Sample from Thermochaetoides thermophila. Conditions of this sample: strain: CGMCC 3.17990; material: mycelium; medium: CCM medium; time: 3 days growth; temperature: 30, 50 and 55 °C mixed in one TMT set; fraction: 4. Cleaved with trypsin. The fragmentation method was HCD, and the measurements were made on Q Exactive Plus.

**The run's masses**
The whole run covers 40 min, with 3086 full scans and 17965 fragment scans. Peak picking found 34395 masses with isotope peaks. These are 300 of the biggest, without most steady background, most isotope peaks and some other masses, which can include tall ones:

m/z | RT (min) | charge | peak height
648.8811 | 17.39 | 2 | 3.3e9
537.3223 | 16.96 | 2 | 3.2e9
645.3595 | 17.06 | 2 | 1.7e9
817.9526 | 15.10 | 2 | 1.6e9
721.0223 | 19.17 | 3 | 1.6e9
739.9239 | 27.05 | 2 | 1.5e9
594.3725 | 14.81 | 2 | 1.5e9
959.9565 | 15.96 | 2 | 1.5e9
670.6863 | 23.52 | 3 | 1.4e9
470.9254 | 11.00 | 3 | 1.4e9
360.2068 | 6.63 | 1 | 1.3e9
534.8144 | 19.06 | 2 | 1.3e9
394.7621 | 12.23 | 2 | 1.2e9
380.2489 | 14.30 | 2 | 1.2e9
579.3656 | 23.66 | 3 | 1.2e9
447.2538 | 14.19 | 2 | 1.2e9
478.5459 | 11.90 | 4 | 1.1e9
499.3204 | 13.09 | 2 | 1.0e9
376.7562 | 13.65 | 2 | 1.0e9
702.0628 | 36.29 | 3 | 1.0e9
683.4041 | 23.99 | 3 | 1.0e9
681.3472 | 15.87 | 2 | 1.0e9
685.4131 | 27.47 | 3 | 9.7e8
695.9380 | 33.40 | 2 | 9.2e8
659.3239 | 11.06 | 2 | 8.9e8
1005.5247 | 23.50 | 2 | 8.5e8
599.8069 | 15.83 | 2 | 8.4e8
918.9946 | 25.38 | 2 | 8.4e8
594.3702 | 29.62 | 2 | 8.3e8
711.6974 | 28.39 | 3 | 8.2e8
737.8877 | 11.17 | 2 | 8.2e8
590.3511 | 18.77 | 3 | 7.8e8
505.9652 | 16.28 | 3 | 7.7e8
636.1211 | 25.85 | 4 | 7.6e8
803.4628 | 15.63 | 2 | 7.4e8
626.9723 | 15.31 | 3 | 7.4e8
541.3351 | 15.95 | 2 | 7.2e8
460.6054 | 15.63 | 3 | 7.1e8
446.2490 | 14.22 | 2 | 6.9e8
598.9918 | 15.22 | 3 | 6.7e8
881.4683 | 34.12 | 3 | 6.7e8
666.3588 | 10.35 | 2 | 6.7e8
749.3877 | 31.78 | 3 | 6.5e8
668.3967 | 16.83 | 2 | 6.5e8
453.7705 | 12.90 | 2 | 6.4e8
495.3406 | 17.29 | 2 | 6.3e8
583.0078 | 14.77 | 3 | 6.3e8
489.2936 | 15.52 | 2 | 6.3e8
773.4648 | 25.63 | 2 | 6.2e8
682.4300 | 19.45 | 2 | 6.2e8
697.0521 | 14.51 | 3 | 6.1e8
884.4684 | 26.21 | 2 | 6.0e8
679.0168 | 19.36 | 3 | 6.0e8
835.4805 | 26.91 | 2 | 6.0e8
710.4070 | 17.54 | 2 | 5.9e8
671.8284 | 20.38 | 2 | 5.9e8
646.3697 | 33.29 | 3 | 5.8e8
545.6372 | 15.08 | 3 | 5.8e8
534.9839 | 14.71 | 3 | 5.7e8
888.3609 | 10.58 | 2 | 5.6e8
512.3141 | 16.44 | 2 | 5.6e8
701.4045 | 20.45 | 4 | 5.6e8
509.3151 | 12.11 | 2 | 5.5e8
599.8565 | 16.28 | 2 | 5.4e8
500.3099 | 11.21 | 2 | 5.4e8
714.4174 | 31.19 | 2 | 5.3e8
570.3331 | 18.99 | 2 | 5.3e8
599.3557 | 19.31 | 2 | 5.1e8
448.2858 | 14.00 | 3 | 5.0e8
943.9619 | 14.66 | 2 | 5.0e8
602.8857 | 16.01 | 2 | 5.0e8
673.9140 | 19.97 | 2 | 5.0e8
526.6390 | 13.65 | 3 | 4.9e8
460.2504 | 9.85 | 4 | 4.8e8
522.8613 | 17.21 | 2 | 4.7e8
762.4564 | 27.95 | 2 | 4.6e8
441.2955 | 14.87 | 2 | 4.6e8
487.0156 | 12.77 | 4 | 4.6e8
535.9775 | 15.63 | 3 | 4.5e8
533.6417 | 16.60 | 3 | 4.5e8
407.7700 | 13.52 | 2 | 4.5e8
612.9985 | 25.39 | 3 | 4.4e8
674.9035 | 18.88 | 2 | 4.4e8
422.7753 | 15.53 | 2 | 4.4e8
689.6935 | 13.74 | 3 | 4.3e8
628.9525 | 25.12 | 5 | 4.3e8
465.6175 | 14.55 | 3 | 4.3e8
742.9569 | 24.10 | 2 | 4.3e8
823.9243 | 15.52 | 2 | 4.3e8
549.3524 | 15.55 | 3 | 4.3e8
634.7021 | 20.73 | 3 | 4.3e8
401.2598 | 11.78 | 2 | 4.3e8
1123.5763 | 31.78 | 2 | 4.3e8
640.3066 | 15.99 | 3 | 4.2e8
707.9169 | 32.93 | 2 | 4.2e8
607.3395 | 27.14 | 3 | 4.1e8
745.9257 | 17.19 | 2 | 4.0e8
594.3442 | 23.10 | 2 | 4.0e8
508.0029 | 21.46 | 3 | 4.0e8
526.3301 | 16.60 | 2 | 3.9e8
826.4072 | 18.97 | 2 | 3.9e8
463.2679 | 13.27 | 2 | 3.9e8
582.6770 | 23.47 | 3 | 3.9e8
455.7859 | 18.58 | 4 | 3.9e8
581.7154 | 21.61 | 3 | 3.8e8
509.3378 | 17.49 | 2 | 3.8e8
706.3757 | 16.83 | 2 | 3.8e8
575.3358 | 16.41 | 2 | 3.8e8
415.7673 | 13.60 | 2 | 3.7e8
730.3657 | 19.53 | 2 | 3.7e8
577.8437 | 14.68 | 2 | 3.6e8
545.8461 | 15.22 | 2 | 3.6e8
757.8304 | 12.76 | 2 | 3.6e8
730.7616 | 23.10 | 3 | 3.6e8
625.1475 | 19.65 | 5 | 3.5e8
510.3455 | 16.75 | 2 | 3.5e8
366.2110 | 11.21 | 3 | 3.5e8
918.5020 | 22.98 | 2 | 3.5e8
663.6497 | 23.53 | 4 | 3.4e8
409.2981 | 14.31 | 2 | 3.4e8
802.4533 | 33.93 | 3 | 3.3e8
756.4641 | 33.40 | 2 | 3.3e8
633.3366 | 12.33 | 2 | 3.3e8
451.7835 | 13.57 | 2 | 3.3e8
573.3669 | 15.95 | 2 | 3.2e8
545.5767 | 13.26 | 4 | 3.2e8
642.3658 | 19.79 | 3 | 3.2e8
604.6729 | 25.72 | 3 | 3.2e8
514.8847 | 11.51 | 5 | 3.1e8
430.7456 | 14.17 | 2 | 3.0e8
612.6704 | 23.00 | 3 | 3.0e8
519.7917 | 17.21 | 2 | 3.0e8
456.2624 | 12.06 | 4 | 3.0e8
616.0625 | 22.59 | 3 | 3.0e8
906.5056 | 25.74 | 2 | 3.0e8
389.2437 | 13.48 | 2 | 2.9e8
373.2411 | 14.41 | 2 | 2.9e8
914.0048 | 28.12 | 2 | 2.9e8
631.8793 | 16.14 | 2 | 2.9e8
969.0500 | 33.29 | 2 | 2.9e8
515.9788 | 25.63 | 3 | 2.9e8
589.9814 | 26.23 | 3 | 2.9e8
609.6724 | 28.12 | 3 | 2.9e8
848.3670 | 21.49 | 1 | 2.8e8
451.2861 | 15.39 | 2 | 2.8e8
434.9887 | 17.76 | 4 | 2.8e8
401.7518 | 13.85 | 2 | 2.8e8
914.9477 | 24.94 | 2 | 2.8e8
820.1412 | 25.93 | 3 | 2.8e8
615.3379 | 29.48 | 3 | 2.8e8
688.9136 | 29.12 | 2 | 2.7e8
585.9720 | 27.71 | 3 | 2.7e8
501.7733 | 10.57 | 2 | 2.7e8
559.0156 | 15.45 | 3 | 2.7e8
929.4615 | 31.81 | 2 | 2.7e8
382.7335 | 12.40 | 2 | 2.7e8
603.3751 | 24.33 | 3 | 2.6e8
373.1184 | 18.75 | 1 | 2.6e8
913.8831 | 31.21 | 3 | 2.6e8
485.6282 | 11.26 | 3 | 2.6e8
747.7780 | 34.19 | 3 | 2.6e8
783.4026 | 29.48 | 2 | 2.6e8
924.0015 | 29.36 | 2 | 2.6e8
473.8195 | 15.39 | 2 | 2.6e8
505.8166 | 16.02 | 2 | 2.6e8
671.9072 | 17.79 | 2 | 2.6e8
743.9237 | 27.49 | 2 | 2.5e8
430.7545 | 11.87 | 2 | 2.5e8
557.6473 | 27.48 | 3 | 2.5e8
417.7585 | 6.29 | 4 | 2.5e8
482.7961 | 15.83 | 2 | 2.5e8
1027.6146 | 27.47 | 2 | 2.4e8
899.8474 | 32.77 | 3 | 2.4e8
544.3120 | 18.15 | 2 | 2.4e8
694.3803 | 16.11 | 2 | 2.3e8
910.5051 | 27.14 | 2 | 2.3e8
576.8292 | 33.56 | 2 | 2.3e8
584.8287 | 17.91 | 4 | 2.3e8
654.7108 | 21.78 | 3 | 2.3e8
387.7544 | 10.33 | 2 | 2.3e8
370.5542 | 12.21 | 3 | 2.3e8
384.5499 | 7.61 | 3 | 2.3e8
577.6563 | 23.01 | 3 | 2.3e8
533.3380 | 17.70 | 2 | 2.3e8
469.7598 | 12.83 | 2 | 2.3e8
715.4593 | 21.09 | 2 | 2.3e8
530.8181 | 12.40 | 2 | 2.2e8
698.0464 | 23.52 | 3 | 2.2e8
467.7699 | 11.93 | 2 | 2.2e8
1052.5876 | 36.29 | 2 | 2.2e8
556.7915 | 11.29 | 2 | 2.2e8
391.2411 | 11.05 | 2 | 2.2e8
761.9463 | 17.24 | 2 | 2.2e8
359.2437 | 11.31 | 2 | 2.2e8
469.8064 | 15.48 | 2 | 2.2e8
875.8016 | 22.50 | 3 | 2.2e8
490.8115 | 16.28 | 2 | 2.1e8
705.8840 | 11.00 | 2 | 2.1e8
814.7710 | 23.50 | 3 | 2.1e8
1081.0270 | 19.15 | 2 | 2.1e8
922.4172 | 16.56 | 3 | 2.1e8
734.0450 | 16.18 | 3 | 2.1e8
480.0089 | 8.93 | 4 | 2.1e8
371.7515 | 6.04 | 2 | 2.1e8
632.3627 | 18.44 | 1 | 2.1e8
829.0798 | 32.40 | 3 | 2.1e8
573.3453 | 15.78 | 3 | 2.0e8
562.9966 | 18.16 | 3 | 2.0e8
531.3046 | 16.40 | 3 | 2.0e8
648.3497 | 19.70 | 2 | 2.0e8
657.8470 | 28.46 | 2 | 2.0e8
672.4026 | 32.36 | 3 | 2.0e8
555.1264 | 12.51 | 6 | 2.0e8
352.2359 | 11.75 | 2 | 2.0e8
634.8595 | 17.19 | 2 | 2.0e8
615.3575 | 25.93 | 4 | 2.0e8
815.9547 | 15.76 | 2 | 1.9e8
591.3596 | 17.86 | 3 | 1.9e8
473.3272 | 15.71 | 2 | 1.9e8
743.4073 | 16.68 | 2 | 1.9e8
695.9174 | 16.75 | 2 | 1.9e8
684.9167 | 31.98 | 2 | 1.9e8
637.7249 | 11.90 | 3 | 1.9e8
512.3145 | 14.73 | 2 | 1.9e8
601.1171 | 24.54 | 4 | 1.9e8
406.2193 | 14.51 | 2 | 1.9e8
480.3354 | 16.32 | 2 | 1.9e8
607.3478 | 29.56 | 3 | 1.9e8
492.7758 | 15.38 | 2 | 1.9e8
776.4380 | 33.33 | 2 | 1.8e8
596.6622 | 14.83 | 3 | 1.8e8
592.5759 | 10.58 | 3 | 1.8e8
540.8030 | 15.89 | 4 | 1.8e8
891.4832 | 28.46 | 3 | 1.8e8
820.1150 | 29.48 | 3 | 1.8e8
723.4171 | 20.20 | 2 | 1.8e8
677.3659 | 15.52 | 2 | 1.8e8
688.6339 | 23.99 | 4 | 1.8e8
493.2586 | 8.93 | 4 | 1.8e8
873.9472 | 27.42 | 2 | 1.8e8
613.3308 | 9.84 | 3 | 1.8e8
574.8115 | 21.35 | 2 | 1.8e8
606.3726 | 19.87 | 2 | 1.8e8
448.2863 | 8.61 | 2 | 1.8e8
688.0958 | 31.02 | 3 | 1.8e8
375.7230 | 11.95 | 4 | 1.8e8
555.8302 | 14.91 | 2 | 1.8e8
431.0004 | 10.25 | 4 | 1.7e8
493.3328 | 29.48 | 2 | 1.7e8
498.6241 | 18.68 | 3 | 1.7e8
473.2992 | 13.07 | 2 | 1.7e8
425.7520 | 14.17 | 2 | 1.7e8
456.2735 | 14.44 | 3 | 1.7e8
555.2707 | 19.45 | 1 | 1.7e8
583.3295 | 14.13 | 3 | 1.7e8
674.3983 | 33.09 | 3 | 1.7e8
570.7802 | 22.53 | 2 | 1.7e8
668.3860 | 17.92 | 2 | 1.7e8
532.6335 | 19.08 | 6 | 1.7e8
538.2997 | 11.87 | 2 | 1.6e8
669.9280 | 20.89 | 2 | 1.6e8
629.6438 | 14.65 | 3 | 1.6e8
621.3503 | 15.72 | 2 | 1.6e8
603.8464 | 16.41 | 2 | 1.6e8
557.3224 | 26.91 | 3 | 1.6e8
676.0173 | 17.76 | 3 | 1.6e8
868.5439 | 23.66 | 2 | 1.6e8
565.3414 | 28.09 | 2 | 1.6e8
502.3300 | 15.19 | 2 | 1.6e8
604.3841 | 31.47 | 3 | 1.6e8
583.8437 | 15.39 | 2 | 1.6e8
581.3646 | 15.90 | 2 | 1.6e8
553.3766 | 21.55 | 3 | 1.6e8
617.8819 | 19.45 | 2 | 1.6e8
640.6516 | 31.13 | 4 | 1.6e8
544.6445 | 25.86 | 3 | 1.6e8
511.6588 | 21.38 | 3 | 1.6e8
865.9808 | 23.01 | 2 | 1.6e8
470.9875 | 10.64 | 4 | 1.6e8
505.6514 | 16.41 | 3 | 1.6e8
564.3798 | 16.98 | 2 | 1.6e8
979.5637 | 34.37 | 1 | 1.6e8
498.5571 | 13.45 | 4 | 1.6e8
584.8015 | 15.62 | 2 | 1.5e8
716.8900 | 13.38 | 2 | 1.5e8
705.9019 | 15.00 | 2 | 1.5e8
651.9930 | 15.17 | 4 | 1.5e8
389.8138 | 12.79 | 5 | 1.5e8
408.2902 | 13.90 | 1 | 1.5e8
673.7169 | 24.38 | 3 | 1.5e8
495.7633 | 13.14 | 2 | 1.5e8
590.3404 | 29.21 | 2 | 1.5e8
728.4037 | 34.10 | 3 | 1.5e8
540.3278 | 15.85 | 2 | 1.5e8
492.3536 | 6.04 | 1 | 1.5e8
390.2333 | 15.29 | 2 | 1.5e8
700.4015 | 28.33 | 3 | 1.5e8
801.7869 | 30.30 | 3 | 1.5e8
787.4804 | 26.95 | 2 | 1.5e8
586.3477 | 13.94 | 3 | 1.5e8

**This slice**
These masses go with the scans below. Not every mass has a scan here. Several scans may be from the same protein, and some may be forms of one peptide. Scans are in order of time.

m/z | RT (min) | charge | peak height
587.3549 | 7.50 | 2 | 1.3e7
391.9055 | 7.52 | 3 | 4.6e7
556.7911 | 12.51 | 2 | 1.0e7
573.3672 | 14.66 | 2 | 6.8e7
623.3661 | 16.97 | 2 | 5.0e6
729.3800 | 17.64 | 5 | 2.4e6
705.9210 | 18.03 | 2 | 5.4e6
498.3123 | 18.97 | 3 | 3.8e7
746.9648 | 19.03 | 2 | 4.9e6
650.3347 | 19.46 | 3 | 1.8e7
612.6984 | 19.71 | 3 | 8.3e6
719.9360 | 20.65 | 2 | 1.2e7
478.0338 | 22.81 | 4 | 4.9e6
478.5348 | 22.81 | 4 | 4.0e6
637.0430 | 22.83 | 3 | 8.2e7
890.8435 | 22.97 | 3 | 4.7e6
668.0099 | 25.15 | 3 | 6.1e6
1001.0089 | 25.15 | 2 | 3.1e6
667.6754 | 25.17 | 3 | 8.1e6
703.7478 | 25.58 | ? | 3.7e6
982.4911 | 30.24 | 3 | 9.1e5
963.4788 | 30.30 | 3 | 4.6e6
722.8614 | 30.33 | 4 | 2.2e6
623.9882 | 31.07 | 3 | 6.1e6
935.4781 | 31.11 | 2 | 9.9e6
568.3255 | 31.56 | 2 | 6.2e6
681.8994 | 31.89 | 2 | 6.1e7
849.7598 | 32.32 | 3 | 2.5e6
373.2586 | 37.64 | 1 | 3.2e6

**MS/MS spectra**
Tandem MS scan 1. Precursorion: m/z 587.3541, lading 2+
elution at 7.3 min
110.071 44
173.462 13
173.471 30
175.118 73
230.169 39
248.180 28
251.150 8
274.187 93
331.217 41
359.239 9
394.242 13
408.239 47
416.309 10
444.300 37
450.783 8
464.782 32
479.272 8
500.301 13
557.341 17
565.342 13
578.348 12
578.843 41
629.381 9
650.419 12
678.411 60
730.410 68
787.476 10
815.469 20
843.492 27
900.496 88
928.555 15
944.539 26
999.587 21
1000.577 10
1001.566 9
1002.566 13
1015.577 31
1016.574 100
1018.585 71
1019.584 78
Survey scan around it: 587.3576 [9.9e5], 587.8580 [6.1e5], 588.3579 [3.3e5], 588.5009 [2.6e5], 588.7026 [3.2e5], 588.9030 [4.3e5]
Call: [+229.1629]-TLPHHIAR (confident, 99%)
From: UDP-N-acetylglucosamine diphosphorylase (CTHT_0058610, G0SCW5, Chaetomium thermophilum)
Interpreted peaks:
110.071  imm. H
175.118  y1
230.169  cleaved tag
251.150  internal HI
331.217  b1
359.239  y3
408.239  b5^2+
416.309  a2
444.300  b2
464.782  b6^2+
479.272  y4-17
500.301  b7^2+
578.348  prec-18^2+
578.843  prec-17^2+
650.419  a4
678.411  b4
730.410  y6
787.476  a5
815.469  b5
843.492  y7
928.555  b6
999.587  b7

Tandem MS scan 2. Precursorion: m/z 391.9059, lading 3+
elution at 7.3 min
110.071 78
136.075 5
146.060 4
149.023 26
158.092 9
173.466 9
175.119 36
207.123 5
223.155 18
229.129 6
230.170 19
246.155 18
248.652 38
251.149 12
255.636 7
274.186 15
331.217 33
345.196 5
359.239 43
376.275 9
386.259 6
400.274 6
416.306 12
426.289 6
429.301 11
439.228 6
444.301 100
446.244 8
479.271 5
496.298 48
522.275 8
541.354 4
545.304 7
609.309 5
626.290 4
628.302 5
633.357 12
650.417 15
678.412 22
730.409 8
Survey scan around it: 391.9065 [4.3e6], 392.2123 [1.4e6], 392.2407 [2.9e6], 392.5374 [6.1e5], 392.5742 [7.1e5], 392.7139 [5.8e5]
Same neutral mass as scan 1, at another charge and at about the same time. Shared peaks include that scan's b1, b2, b4, y1, y3 and y6.
Call: [+229.1629]-TLPHHIAR (confident, 99%)
From: UDP-N-acetylglucosamine diphosphorylase (CTHT_0058610, G0SCW5, Chaetomium thermophilum)
Interpreted peaks:
110.071  imm. H
158.092  y1-17
175.119  y1
223.155  internal HI-28
229.129  y2-17
230.170  cleaved tag
246.155  y2
248.652  y4^2+
251.149  internal HI
331.217  b1
359.239  y3
416.306  a2
426.289  b2-18
444.301  b2
479.271  y4-17
496.298  y4
541.354  b3
633.357  y5
650.417  a4
678.412  b4
730.409  y6

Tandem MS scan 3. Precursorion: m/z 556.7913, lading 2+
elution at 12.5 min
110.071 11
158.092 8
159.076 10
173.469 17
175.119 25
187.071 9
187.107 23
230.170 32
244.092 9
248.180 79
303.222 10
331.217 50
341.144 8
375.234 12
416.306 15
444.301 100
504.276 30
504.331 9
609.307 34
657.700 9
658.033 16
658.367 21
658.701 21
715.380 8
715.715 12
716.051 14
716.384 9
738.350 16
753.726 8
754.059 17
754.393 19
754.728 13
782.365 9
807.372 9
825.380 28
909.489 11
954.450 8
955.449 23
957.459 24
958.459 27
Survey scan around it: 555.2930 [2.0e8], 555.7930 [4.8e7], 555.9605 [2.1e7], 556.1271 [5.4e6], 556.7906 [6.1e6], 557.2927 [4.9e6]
Call: [+229.1629]-TYDESLR (confident, 99%)
From: Peptidyl-prolyl cis-trans isomerase-like 1 (CTHT_0059490, G0SES0, Chaetomium thermophilum)
Interpreted peaks:
158.092  y1-17
175.119  y1
230.170  cleaved tag
303.222  a1
331.217  b1
375.234  y3
504.276  y4
609.307  b3
738.350  b4
782.365  y6
807.372  b5-18
825.380  b5

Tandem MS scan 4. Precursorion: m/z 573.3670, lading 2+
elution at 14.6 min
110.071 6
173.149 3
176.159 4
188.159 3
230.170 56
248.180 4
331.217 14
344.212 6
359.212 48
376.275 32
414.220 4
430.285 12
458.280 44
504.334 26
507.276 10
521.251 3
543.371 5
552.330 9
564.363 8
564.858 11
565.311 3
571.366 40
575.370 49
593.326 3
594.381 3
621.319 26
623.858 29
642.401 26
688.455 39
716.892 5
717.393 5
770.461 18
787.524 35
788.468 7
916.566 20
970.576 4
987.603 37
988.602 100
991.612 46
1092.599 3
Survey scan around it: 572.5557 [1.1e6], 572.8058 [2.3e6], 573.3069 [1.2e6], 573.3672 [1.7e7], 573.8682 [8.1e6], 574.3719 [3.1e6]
Call: not identified

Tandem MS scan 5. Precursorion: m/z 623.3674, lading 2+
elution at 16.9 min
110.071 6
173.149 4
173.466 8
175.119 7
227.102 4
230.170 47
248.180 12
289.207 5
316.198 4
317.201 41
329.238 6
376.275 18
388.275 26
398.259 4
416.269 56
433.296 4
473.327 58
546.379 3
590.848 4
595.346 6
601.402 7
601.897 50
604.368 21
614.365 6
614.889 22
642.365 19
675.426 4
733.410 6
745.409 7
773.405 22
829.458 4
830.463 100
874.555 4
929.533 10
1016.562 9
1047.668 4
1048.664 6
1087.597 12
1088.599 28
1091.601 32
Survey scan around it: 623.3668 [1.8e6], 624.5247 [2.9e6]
Call: [+229.1629]-SVPEMPK[+229.1629] (confident, 99%)
From: Putative ATP-binding cassette (ABC) transporter protein (CTHT_0046530, G0S9N5, Chaetomium thermophilum)
Interpreted peaks:
227.102  internal PE
230.170  cleaved tag
289.207  a1
317.201  b1
376.275  y1
388.275  a2
398.259  b2-18
416.269  b2
473.327  y2
604.368  y3
614.365  prec-18^2+
642.365  b4
733.410  y4
745.409  a5
773.405  b5
830.463  y5
929.533  y6

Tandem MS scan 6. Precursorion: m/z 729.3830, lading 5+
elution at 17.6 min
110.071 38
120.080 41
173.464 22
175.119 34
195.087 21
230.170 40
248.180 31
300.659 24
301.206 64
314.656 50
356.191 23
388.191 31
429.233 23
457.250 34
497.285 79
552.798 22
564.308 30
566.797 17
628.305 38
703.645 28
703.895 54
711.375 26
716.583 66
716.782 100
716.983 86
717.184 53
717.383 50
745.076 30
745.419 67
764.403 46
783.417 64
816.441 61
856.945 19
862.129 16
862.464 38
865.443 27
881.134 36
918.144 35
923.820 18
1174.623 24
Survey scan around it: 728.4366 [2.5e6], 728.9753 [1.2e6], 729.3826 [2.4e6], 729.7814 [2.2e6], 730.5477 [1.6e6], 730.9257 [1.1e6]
Call: [+229.1629]-M[+15.9949]GGHFVQGHVDTTAEIIDK[+229.1629]RPDGNAVTFR (probable, 90%)
From: Riboflavin synthase (CTHT_0052740, G0SDR7, Chaetomium thermophilum)
Interpreted peaks:
110.071  imm. H
120.080  imm. F
175.119  y1
195.087  internal GH
230.170  cleaved tag
314.656  b4^2+
388.191  b5^2+
497.285  y11^3+
564.308  b4-64
566.797  y10^2+
628.305  b4
711.375  b5-64
716.583  prec-64^5+
716.782  prec-64^5+ M+1
716.983  prec-64^5+ M+2
717.184  prec-64^5+ M+3
745.076  y18^3+
745.419  y11^2+
764.403  y7
783.417  y19^3+
816.441  y20^3+
862.129  y21^3+
862.464  y21^3+ M+1
881.134  y22^3+
923.820  y23^3+
1174.623  y19^2+

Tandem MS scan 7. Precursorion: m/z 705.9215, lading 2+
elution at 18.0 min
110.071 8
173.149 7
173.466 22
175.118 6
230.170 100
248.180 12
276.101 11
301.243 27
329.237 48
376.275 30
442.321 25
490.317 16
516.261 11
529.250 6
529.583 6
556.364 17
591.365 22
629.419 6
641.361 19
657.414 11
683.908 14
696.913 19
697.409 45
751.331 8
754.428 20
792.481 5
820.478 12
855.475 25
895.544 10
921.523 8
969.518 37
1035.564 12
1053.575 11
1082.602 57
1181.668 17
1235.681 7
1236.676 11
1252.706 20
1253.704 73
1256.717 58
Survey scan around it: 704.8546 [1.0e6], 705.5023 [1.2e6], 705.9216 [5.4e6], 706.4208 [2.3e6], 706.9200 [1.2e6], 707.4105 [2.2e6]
Call: [+229.1629]-VLNTYTNK[+229.1629] (confident, 99%)
From: Peptidyl-prolyl cis-trans isomerase-like 1 (CTHT_0059490, G0SES0, Chaetomium thermophilum)
Interpreted peaks:
230.170  cleaved tag
301.243  a1
329.237  b1
376.275  y1
442.321  b2
490.317  y2
556.364  b3
591.365  y3
629.419  a4
657.414  b4
696.913  prec-18^2+
697.409  prec-17^2+
754.428  y4
792.481  a5
820.478  b5
855.475  y5
921.523  b6
969.518  y6
1035.564  b7
1082.602  y7

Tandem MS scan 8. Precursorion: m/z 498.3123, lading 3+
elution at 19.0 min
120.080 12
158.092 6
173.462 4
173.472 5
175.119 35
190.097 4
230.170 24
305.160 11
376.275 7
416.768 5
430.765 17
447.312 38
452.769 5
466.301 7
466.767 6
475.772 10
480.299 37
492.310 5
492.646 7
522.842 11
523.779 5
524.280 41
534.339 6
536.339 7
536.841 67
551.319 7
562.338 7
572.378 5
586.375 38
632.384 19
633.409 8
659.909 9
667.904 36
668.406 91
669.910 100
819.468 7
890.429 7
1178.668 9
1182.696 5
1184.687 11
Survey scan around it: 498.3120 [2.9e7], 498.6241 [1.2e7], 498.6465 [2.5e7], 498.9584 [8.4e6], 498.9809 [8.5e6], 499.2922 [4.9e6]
Call: [+229.1629]-SK[+229.1629]GEVLVFR (confident, 99%)
From: Putative ATP-binding cassette (ABC) transporter protein (CTHT_0046530, G0S9N5, Chaetomium thermophilum)
Interpreted peaks:
120.080  imm. F
158.092  y1-17
175.119  y1
230.170  cleaved tag
305.160  y2-17
430.765  b4^2+
480.299  b5^2+
492.310  prec-18^3+
492.646  prec-18^3+ M+1
534.339  y4
536.841  b6^2+
586.375  b7^2+
633.409  y5
659.909  b8^2+
819.468  y7

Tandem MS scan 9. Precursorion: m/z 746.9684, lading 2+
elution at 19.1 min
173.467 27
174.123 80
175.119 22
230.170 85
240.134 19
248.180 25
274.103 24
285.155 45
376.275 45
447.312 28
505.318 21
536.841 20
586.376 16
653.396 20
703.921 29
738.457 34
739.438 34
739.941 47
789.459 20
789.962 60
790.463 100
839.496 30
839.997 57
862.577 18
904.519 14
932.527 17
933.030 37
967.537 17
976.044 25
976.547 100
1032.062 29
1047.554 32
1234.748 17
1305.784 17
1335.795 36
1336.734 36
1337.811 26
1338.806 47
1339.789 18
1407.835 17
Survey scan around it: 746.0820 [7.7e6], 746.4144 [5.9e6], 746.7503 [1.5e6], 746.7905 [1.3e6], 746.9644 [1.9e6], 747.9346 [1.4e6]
Same neutral mass as scan 8, in a different charge state and at about the same time. Shared peaks include that scan's b6^2+, b7^2+ and y1.
Call: [+229.1629]-SK[+229.1629]GEVLVFR (probable, 90%)
From: Putative ATP-binding cassette (ABC) transporter protein (CTHT_0046530, G0S9N5, Chaetomium thermophilum)
Interpreted peaks:
175.119  y1
230.170  cleaved tag
536.841  b6^2+
586.376  b7^2+
738.457  prec-17^2+

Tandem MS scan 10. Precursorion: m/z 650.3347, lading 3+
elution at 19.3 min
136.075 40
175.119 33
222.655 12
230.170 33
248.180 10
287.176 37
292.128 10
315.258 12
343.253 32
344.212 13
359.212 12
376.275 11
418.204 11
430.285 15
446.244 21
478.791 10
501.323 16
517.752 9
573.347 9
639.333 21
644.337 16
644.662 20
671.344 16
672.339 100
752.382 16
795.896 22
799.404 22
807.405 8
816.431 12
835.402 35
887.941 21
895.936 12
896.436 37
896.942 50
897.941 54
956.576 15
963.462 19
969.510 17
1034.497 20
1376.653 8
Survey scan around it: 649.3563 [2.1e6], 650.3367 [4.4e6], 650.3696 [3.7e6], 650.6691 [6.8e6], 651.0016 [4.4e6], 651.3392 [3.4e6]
Call: [+229.1629]-ESPEYQAVQDELRR (confident, 99%)
From: Putative ATP-binding cassette (ABC) transporter protein (CTHT_0046530, G0S9N5, Chaetomium thermophilum)
Interpreted peaks:
136.075  imm. Y
175.119  y1
222.655  y3^2+
230.170  cleaved tag
287.176  y4^2+
292.128  internal YQ
359.212  b1
446.244  b2
573.347  y4
639.333  y10^2+
644.337  prec-18^3+
644.662  prec-17^3+
671.344  y5-17
672.339  b4
752.382  y12^2+
795.896  y13^2+
799.404  y6-17
807.405  a5
816.431  y6
835.402  b5
887.941  b13^2+
963.462  b6
969.510  y8-17
1034.497  b7
1376.653  b10

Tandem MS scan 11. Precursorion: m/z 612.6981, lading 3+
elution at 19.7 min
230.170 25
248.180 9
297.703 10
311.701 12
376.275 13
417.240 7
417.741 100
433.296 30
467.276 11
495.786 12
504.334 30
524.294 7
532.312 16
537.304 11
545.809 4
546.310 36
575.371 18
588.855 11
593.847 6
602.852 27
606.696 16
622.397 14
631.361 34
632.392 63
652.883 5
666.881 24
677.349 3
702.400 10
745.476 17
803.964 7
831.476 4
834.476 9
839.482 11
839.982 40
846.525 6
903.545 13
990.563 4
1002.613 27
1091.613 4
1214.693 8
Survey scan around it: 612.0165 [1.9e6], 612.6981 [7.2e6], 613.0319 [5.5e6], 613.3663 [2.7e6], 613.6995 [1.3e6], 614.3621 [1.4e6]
Call: [+229.1629]-DM[+15.9949]AK[+229.1629]ELVAAGK[+229.1629] (possible, 45%)
From: Long-chain fatty-acid-CoA ligase-like protein (CTHT_0014850, G0S1U5, Chaetomium thermophilum), if the peptide is right
Interpreted peaks:
230.170  cleaved tag
376.275  y1
433.296  y2
504.334  y3
575.371  y4
606.696  prec-18^3+
631.361  b7^2+
666.881  b8^2+
702.400  b9^2+

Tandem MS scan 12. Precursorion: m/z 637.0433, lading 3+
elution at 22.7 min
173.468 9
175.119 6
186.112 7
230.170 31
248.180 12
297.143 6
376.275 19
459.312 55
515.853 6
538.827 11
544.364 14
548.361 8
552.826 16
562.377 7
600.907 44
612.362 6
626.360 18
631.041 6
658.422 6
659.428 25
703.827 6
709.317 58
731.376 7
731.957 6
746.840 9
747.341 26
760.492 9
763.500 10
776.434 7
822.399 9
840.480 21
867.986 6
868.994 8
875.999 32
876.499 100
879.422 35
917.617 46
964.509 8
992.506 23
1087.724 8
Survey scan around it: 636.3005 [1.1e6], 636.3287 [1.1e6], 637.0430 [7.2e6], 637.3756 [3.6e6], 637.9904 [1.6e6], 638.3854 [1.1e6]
Call: [+229.1629]-GC[+57.0215]FDIGLPSK[+229.1629]K[+229.1629] (confident, 99%)
From: UDP-N-acetylglucosamine diphosphorylase (CTHT_0058610, G0SCW5, Chaetomium thermophilum)
Interpreted peaks:
230.170  cleaved tag
376.275  y1
459.312  y4^2+
515.853  y5^2+
544.364  y6^2+
600.907  y7^2+
631.041  prec-18^3+
658.422  y8^2+
709.317  b4
731.957  y9^2+
822.399  b5
879.422  b6
917.617  y4
964.509  a7
992.506  b7
1087.724  y6

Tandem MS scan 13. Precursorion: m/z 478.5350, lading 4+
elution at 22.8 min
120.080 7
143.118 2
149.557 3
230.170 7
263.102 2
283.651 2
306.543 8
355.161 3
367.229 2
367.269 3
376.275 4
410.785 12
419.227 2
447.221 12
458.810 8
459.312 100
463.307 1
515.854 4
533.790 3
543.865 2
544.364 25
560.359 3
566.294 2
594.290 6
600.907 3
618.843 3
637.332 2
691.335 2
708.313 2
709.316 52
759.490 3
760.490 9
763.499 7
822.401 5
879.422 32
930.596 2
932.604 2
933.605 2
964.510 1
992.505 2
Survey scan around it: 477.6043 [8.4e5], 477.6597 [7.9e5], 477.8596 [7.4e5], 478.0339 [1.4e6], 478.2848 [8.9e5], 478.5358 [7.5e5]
Call: [+229.1629]-GC[+57.0215]FDIGLPSK[+229.1629]K[+229.1629] at M+2 (confident, 99%)
From: UDP-N-acetylglucosamine diphosphorylase (CTHT_0058610, G0SCW5, Chaetomium thermophilum)
Interpreted peaks:
120.080  imm. F
230.170  cleaved tag
263.102  internal FD
306.543  y4^3+
367.269  y2^2+
376.275  y1
410.785  y3^2+
419.227  a2
447.221  b2
459.312  y4^2+
515.854  y5^2+
544.364  y6^2+
566.294  a3
594.290  b3
600.907  y7^2+
709.316  b4
822.401  b5
879.422  b6
964.510  a7
992.505  b7

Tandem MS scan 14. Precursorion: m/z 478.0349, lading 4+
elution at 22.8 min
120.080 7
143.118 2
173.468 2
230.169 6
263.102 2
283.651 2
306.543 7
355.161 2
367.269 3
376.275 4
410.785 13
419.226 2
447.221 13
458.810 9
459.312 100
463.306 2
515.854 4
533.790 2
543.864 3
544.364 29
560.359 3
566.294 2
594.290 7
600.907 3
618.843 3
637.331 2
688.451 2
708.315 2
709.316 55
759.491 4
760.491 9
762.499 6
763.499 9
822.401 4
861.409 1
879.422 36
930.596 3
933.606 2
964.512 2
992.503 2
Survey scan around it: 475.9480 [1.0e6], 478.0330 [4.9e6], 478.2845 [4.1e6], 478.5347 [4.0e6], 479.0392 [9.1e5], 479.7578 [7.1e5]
Same neutral mass as scan 12, in a different charge state and at about the same time. Shared peaks include that scan's b5, b6, b7, y1, y4^2+, y5^2+, y6^2+ and y7^2+.
Call: [+229.1629]-GC[+57.0215]FDIGLPSK[+229.1629]K[+229.1629] (confident, 99%)
From: UDP-N-acetylglucosamine diphosphorylase (CTHT_0058610, G0SCW5, Chaetomium thermophilum)
Interpreted peaks:
120.080  imm. F
230.169  cleaved tag
263.102  internal FD
306.543  y4^3+
367.269  y2^2+
376.275  y1
410.785  y3^2+
419.226  a2
447.221  b2
459.312  y4^2+
515.854  y5^2+
544.364  y6^2+
566.294  a3
594.290  b3
600.907  y7^2+
709.316  b4
822.401  b5
861.409  b6-18
879.422  b6
964.512  a7
992.503  b7

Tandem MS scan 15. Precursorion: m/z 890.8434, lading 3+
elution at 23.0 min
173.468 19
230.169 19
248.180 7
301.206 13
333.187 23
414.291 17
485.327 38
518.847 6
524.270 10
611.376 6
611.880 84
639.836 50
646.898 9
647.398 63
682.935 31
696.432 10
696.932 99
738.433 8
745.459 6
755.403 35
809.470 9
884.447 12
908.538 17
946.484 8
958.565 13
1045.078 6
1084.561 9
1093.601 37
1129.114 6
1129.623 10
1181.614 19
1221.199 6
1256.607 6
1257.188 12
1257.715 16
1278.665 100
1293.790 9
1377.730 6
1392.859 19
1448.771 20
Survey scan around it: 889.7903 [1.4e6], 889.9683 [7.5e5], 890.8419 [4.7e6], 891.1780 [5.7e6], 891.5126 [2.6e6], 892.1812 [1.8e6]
Call: [+229.1629]-ALAPPK[+229.1629]ADAVPPSLEPLPDSAR (confident, 99%)
From: UDP-N-acetylglucosamine diphosphorylase (CTHT_0058610, G0SCW5, Chaetomium thermophilum)
Interpreted peaks:
230.169  cleaved tag
301.206  b1
333.187  y3
414.291  b2
485.327  b3
518.847  b6^2+
524.270  internal PPSLE
611.880  b8^2+
639.836  y12^2+
647.398  b9^2+
696.932  b10^2+
738.433  internal PPK[+229.1629]AD
745.459  b11^2+
755.403  y7
809.470  internal PPK[+229.1629]ADA
884.447  y8
958.565  b15^2+
1045.078  y18^2+
1084.561  y10
1093.601  y19^2+
1129.114  y20^2+
1129.623  y20^2+ M+1
1181.614  y11
1278.665  y12
1293.790  b9
1377.730  y13
1392.859  b10
1448.771  y14

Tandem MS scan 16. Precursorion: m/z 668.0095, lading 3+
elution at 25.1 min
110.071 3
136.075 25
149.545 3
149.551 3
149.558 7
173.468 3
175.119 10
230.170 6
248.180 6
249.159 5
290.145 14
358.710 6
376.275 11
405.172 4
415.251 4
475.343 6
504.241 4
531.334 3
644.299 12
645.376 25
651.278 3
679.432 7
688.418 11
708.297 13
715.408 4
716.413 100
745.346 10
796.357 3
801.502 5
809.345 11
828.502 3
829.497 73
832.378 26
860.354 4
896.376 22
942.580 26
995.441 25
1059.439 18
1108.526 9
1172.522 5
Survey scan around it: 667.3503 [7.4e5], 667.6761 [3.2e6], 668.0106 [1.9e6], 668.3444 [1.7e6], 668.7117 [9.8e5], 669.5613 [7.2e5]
Call: [+229.1629]-STLGGAILYSTGM[+15.9949]VDDR at M+1 (confident, 99%)
From: Elongation factor 1-alpha (CTHT_0042620, G0SAK6, Chaetomium thermophilum)
Interpreted peaks:
136.075  imm. Y
175.119  y1
230.170  cleaved tag
290.145  y2
405.172  y3
504.241  y4
531.334  b3
644.299  y6-64
645.376  b5
651.278  y5
688.418  a6
708.297  y6
716.413  b6
745.346  y7-64
801.502  a7
809.345  y7
829.497  b7
832.378  y8-64
896.376  y8
942.580  b8
995.441  y9-64
1059.439  y9
1108.526  y10-64
1172.522  y10

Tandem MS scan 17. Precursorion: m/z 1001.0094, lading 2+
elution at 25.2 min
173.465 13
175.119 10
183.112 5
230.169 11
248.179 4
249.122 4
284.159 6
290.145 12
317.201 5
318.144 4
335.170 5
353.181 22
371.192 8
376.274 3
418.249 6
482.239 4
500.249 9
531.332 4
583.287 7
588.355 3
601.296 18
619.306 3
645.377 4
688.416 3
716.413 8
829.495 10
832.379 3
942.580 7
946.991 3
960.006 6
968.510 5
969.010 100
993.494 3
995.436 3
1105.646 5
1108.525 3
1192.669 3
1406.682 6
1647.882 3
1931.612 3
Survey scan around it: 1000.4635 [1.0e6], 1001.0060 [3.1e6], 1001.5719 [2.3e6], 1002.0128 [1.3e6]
Call: [+229.1629]-STLGGAILYSTGM[+15.9949]VDDR (confident, 99%)
From: Elongation factor 1-alpha (CTHT_0042620, G0SAK6, Chaetomium thermophilum)
Interpreted peaks:
175.119  y1
230.169  cleaved tag
290.145  y2
317.201  b1
418.249  b2
531.332  b3
588.355  b4
645.377  b5
688.416  a6
716.413  b6
829.495  b7
832.379  y8-64
942.580  b8
969.010  prec-64^2+
995.436  y9-64
1105.646  b9
1108.525  y10-64
1192.669  b10
1406.682  y14-64
1647.882  b15-64

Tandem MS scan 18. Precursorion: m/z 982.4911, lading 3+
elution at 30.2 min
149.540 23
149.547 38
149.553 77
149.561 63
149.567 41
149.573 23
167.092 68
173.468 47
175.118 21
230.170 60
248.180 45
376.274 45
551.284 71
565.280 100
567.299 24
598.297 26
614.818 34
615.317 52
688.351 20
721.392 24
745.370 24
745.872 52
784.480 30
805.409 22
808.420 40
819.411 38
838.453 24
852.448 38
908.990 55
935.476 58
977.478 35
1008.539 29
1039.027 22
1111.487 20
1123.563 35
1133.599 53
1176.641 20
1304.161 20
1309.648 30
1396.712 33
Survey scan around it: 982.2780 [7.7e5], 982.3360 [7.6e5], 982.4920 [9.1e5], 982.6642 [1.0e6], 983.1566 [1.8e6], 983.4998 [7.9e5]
Call: [+229.1629]-YTAANQGH[+57.0215]VFNFWDSLSSEEK[+229.1629] (unlikely, 30%)
From: UDP-N-acetylglucosamine diphosphorylase (CTHT_0058610, G0SCW5, Chaetomium thermophilum), if the peptide is right
Interpreted peaks:
230.170  cleaved tag
376.274  y1
565.280  b8^2+
614.818  b9^2+
688.351  b10^2+
721.392  y4
745.370  b11^2+
808.420  y5
935.476  b7
1008.539  y7
1123.563  y8
1309.648  y9

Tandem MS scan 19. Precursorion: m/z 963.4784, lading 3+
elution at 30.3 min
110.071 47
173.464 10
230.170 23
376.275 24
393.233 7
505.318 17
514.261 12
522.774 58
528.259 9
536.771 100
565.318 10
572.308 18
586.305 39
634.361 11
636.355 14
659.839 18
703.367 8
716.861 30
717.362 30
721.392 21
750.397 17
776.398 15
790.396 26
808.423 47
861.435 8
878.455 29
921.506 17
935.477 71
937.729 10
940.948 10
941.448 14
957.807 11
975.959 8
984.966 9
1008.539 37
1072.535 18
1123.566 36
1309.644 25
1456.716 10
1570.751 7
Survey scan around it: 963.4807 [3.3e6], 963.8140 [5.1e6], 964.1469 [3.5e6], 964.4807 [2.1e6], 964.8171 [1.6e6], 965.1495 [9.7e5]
Call: [+229.1629]-YTAANQGHVFNFWDSLSSEEK[+229.1629] (confident, 99%)
From: UDP-N-acetylglucosamine diphosphorylase (CTHT_0058610, G0SCW5, Chaetomium thermophilum)
Interpreted peaks:
110.071  imm. H
230.170  cleaved tag
376.275  y1
393.233  b1
505.318  y2
528.259  b8-17^2+
536.771  b8^2+
565.318  b3
586.305  b9^2+
634.361  y3
636.355  b4
659.839  b10^2+
716.861  b11^2+
717.362  b11^2+ M+1
721.392  y4
750.397  b5
790.396  b12^2+
808.423  y5
861.435  b6-17
878.455  b6
921.506  y6
935.477  b7
940.948  b14^2+
941.448  b14^2+ M+1
957.807  prec-17^3+
975.959  b15-17^2+
1008.539  y7
1072.535  b8
1123.566  y8
1309.644  y9
1456.716  y10
1570.751  y11

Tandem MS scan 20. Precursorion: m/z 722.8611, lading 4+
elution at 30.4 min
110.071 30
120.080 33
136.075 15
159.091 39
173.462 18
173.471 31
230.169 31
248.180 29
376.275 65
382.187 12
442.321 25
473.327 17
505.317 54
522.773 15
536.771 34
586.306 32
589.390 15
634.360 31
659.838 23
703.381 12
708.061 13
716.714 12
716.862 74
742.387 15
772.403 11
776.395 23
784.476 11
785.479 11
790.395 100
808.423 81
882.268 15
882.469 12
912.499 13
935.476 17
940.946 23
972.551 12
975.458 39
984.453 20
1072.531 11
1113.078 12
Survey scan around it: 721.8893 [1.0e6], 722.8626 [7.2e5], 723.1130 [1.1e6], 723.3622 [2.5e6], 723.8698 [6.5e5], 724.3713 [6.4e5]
The same neutral mass as scan 19, at another charge and at about the same time. The peaks in common include that scan's b10^2+, b11^2+, b12^2+, b14^2+, y1, y2, y3 and y5.
Call: [+229.1629]-YTAANQGHVFNFWDSLSSEEK[+229.1629] (confident, 99%)
From: UDP-N-acetylglucosamine diphosphorylase (CTHT_0058610, G0SCW5, Chaetomium thermophilum)
Interpreted peaks:
110.071  imm. H
120.080  imm. F
136.075  imm. Y
159.091  imm. W
230.169  cleaved tag
376.275  y1
505.317  y2
536.771  b8^2+
586.306  b9^2+
634.360  y3
659.838  b10^2+
703.381  y4-18
716.862  b11^2+
790.395  b12^2+
808.423  y5
935.476  b7
940.946  b14^2+
975.458  b15-18^2+
984.453  b15^2+
1072.531  b8

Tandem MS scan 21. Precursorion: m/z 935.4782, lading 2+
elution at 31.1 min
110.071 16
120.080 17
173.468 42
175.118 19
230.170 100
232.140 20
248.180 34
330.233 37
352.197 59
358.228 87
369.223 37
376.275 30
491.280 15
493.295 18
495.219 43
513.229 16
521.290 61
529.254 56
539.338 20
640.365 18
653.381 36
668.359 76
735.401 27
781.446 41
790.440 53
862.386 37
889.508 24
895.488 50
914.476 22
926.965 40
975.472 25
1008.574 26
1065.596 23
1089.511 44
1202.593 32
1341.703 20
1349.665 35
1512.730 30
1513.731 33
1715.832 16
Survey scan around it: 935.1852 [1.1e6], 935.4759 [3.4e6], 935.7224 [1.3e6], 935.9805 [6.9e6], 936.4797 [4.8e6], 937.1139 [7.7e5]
Call: [+229.1629]-QYFINLGFEC[+57.0215]PPR (confident, 99%)
From: Putative ATP-binding cassette (ABC) transporter protein (CTHT_0046530, G0S9N5, Chaetomium thermophilum)
Interpreted peaks:
120.080  imm. F
175.118  y1
230.170  cleaved tag
330.233  a1
352.197  y3-17
358.228  b1
369.223  y3
493.295  a2
521.290  b2
529.254  y4
640.365  a3
668.359  b3
781.446  b4
862.386  y7
895.488  b5
926.965  prec-17^2+
975.472  y8
1008.574  b6
1065.596  b7
1089.511  y9
1202.593  y10
1341.703  b9
1349.665  y11
1512.730  y12
1513.731  y12 M+1

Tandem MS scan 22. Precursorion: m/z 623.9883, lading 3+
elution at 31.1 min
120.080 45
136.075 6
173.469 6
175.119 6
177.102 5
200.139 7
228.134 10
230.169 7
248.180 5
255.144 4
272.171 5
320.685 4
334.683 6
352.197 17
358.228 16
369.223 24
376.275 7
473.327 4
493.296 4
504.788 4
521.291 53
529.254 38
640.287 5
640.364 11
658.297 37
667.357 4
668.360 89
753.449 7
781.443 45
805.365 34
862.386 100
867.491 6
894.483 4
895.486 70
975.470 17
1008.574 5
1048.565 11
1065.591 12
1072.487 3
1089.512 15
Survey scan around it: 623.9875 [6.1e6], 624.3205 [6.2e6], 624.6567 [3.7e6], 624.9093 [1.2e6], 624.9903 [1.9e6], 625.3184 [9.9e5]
Same neutral mass as scan 21, at another charge and at about the same time. Recurring here: that scan's b6, b7, y1, y3, y4, y7, y8 and y9.
Call: [+229.1629]-QYFINLGFEC[+57.0215]PPR (confident, 99%)
From: Putative ATP-binding cassette (ABC) transporter protein (CTHT_0046530, G0S9N5, Chaetomium thermophilum)
Interpreted peaks:
120.080  imm. F
136.075  imm. Y
175.119  y1
200.139  internal IN-28
228.134  internal IN
230.169  cleaved tag
255.144  y2-17
272.171  y2
352.197  y3-17
358.228  b1
369.223  y3
493.296  a2
521.291  b2
529.254  y4
640.287  y5-18
640.364  a3
658.297  y5
668.360  b3
753.449  a4
781.443  b4
805.365  y6
862.386  y7
867.491  a5
895.486  b5
975.470  y8
1008.574  b6
1048.565  b7-17
1065.591  b7
1072.487  y9-17
1089.512  y9

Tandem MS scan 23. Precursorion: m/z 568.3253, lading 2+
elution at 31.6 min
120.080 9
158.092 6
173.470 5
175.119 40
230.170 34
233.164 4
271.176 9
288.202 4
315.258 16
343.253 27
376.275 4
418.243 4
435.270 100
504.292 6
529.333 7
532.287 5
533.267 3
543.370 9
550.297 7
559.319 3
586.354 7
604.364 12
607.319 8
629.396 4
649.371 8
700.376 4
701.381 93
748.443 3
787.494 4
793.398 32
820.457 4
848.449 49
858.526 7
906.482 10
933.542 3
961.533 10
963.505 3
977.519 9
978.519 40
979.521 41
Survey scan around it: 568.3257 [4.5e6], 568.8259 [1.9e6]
Call: [+229.1629]-IWGN[+0.9840]FIR (confident, 99%)
From: Carboxylic ester hydrolase (CTHT_0031800, G0S4V4, Chaetomium thermophilum)
Interpreted peaks:
120.080  imm. F
158.092  y1-17
175.119  y1
230.170  cleaved tag
271.176  y2-17
288.202  y2
315.258  a1
343.253  b1
418.243  y3-17
435.270  y3
529.333  b2
532.287  y4-18
533.267  y4-17
550.297  y4
559.319  prec-18^2+
586.354  b3
607.319  y5
701.381  b4
793.398  y6
820.457  a5
848.449  b5
933.542  a6
961.533  b6

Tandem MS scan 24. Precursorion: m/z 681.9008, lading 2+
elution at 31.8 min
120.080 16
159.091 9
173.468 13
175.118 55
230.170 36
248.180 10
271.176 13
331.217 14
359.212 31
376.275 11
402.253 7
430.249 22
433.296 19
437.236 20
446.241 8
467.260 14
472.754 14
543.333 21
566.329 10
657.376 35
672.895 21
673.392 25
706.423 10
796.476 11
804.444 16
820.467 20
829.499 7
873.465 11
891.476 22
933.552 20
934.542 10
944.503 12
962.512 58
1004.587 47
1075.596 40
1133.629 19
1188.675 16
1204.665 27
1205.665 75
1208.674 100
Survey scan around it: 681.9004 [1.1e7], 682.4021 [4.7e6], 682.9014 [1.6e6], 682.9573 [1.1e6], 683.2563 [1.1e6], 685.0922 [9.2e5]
Call: [+229.1629]-EALNFSALLR (confident, 99%)
From: Putative ATP-binding cassette (ABC) transporter protein (CTHT_0046530, G0S9N5, Chaetomium thermophilum)
Interpreted peaks:
120.080  imm. F
175.118  y1
230.170  cleaved tag
271.176  y2-17
331.217  a1
359.212  b1
402.253  a2
430.249  b2
446.241  internal ALNF
543.333  b3
657.376  b4
672.895  prec-18^2+
673.392  prec-17^2+
706.423  y6
804.444  b5
820.467  y7
873.465  b6-18
891.476  b6
933.552  y8
944.503  b7-18
962.512  b7
1004.587  y9
1075.596  b8
1188.675  b9

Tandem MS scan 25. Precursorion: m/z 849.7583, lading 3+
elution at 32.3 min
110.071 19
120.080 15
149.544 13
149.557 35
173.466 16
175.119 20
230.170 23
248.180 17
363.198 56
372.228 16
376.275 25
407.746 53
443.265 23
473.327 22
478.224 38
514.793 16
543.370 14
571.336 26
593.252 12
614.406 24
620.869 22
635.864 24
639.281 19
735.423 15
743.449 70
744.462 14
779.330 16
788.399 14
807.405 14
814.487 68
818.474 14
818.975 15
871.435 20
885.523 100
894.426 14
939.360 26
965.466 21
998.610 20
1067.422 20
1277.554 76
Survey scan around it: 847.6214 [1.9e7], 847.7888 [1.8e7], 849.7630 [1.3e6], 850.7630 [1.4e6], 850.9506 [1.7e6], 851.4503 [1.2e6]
Call: [+229.1629]-VTIAEAALSNAPLQC[+57.0215]WDN[+0.9840]STR (confident, 99%)
From: Putative ATP-binding cassette (ABC) transporter protein (CTHT_0046530, G0S9N5, Chaetomium thermophilum)
Interpreted peaks:
175.119  y1
230.170  cleaved tag
363.198  y3
478.224  y4
543.370  b3
593.252  y5
614.406  b4
639.281  y10^2+
743.449  b5
779.330  y6
814.487  b6
885.523  b7
939.360  y7
998.610  b8
1067.422  y8
1277.554  y10

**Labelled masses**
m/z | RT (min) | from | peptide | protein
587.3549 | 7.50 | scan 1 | [+229.1629]-TLPHHIAR | UDP-N-acetylglucosamine diphosphorylase (G0SCW5)
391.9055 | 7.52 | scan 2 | [+229.1629]-TLPHHIAR | UDP-N-acetylglucosamine diphosphorylase (G0SCW5)
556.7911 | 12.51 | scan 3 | [+229.1629]-TYDESLR | Peptidyl-prolyl cis-trans isomerase-like 1 (G0SES0)
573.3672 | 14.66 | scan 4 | not assigned | -
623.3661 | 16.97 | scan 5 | [+229.1629]-SVPEMPK[+229.1629] | Putative ATP-binding cassette (ABC) transporter protein (G0S9N5)
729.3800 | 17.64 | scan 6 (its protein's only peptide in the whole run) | [+229.1629]-M[+15.9949]GGHFVQGHVDTTAEIIDK[+229.1629]RPDGNAVTFR | Riboflavin synthase (G0SDR7) (rests on one peptide)
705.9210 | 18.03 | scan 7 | [+229.1629]-VLNTYTNK[+229.1629] | Peptidyl-prolyl cis-trans isomerase-like 1 (G0SES0)
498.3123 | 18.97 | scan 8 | [+229.1629]-SK[+229.1629]GEVLVFR | Putative ATP-binding cassette (ABC) transporter protein (G0S9N5)
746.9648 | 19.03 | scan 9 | [+229.1629]-SK[+229.1629]GEVLVFR | Putative ATP-binding cassette (ABC) transporter protein (G0S9N5)
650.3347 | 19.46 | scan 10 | [+229.1629]-ESPEYQAVQDELRR | Putative ATP-binding cassette (ABC) transporter protein (G0S9N5)
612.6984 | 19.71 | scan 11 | [+229.1629]-DM[+15.9949]AK[+229.1629]ELVAAGK[+229.1629] (only a guess) | Long-chain fatty-acid-CoA ligase-like protein (G0S1U5), if the peptide is right
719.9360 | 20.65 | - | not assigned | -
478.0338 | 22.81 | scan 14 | [+229.1629]-GC[+57.0215]FDIGLPSK[+229.1629]K[+229.1629] | UDP-N-acetylglucosamine diphosphorylase (G0SCW5)
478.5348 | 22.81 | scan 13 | [+229.1629]-GC[+57.0215]FDIGLPSK[+229.1629]K[+229.1629] at M+2 | UDP-N-acetylglucosamine diphosphorylase (G0SCW5)
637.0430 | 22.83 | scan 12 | [+229.1629]-GC[+57.0215]FDIGLPSK[+229.1629]K[+229.1629] | UDP-N-acetylglucosamine diphosphorylase (G0SCW5)
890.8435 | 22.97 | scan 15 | [+229.1629]-ALAPPK[+229.1629]ADAVPPSLEPLPDSAR | UDP-N-acetylglucosamine diphosphorylase (G0SCW5)
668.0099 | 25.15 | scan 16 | [+229.1629]-STLGGAILYSTGM[+15.9949]VDDR at M+1 | Elongation factor 1-alpha (G0SAK6)
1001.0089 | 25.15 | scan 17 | [+229.1629]-STLGGAILYSTGM[+15.9949]VDDR | Elongation factor 1-alpha (G0SAK6)
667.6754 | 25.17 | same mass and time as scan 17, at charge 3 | [+229.1629]-STLGGAILYSTGM[+15.9949]VDDR | Elongation factor 1-alpha (G0SAK6)
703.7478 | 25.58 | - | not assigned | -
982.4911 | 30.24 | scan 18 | [+229.1629]-YTAANQGH[+57.0215]VFNFWDSLSSEEK[+229.1629] (only a guess) | UDP-N-acetylglucosamine diphosphorylase (G0SCW5), if the peptide is right
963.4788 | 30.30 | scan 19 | [+229.1629]-YTAANQGHVFNFWDSLSSEEK[+229.1629] | UDP-N-acetylglucosamine diphosphorylase (G0SCW5)
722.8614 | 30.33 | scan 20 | [+229.1629]-YTAANQGHVFNFWDSLSSEEK[+229.1629] | UDP-N-acetylglucosamine diphosphorylase (G0SCW5)
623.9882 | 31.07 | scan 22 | [+229.1629]-QYFINLGFEC[+57.0215]PPR | Putative ATP-binding cassette (ABC) transporter protein (G0S9N5)
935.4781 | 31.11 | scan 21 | [+229.1629]-QYFINLGFEC[+57.0215]PPR | Putative ATP-binding cassette (ABC) transporter protein (G0S9N5)
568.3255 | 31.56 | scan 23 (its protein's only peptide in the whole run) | [+229.1629]-IWGN[+0.9840]FIR | Carboxylic ester hydrolase (G0S4V4) (rests on one peptide)
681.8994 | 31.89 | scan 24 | [+229.1629]-EALNFSALLR | Putative ATP-binding cassette (ABC) transporter protein (G0S9N5)
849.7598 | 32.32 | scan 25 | [+229.1629]-VTIAEAALSNAPLQC[+57.0215]WDN[+0.9840]STR | Putative ATP-binding cassette (ABC) transporter protein (G0S9N5)
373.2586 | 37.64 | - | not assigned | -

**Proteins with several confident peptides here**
- Scans 1, 2, 12, 13, 14, 15, 19 and 20: 4 peptides of UDP-N-acetylglucosamine diphosphorylase (CTHT_0058610, G0SCW5, Chaetomium thermophilum). These scans cover residues 21-41, 63-84, 131-141 and 357-364 of its 486 residues. Scan 18 may belong here too.
- Scans 3 and 7: 2 peptides of Peptidyl-prolyl cis-trans isomerase-like 1 (CTHT_0059490, G0SES0, Chaetomium thermophilum). These scans cover residues 306-312 and 372-379 of its 630 residues.
- Scans 5, 8, 9, 10, 21, 22, 24 and 25: 6 peptides of Putative ATP-binding cassette (ABC) transporter protein (CTHT_0046530, G0S9N5, Chaetomium thermophilum). These scans cover residues 58-64, 357-377, 439-451, 840-848, 1001-1010 and 1185-1198 of its 1552 residues.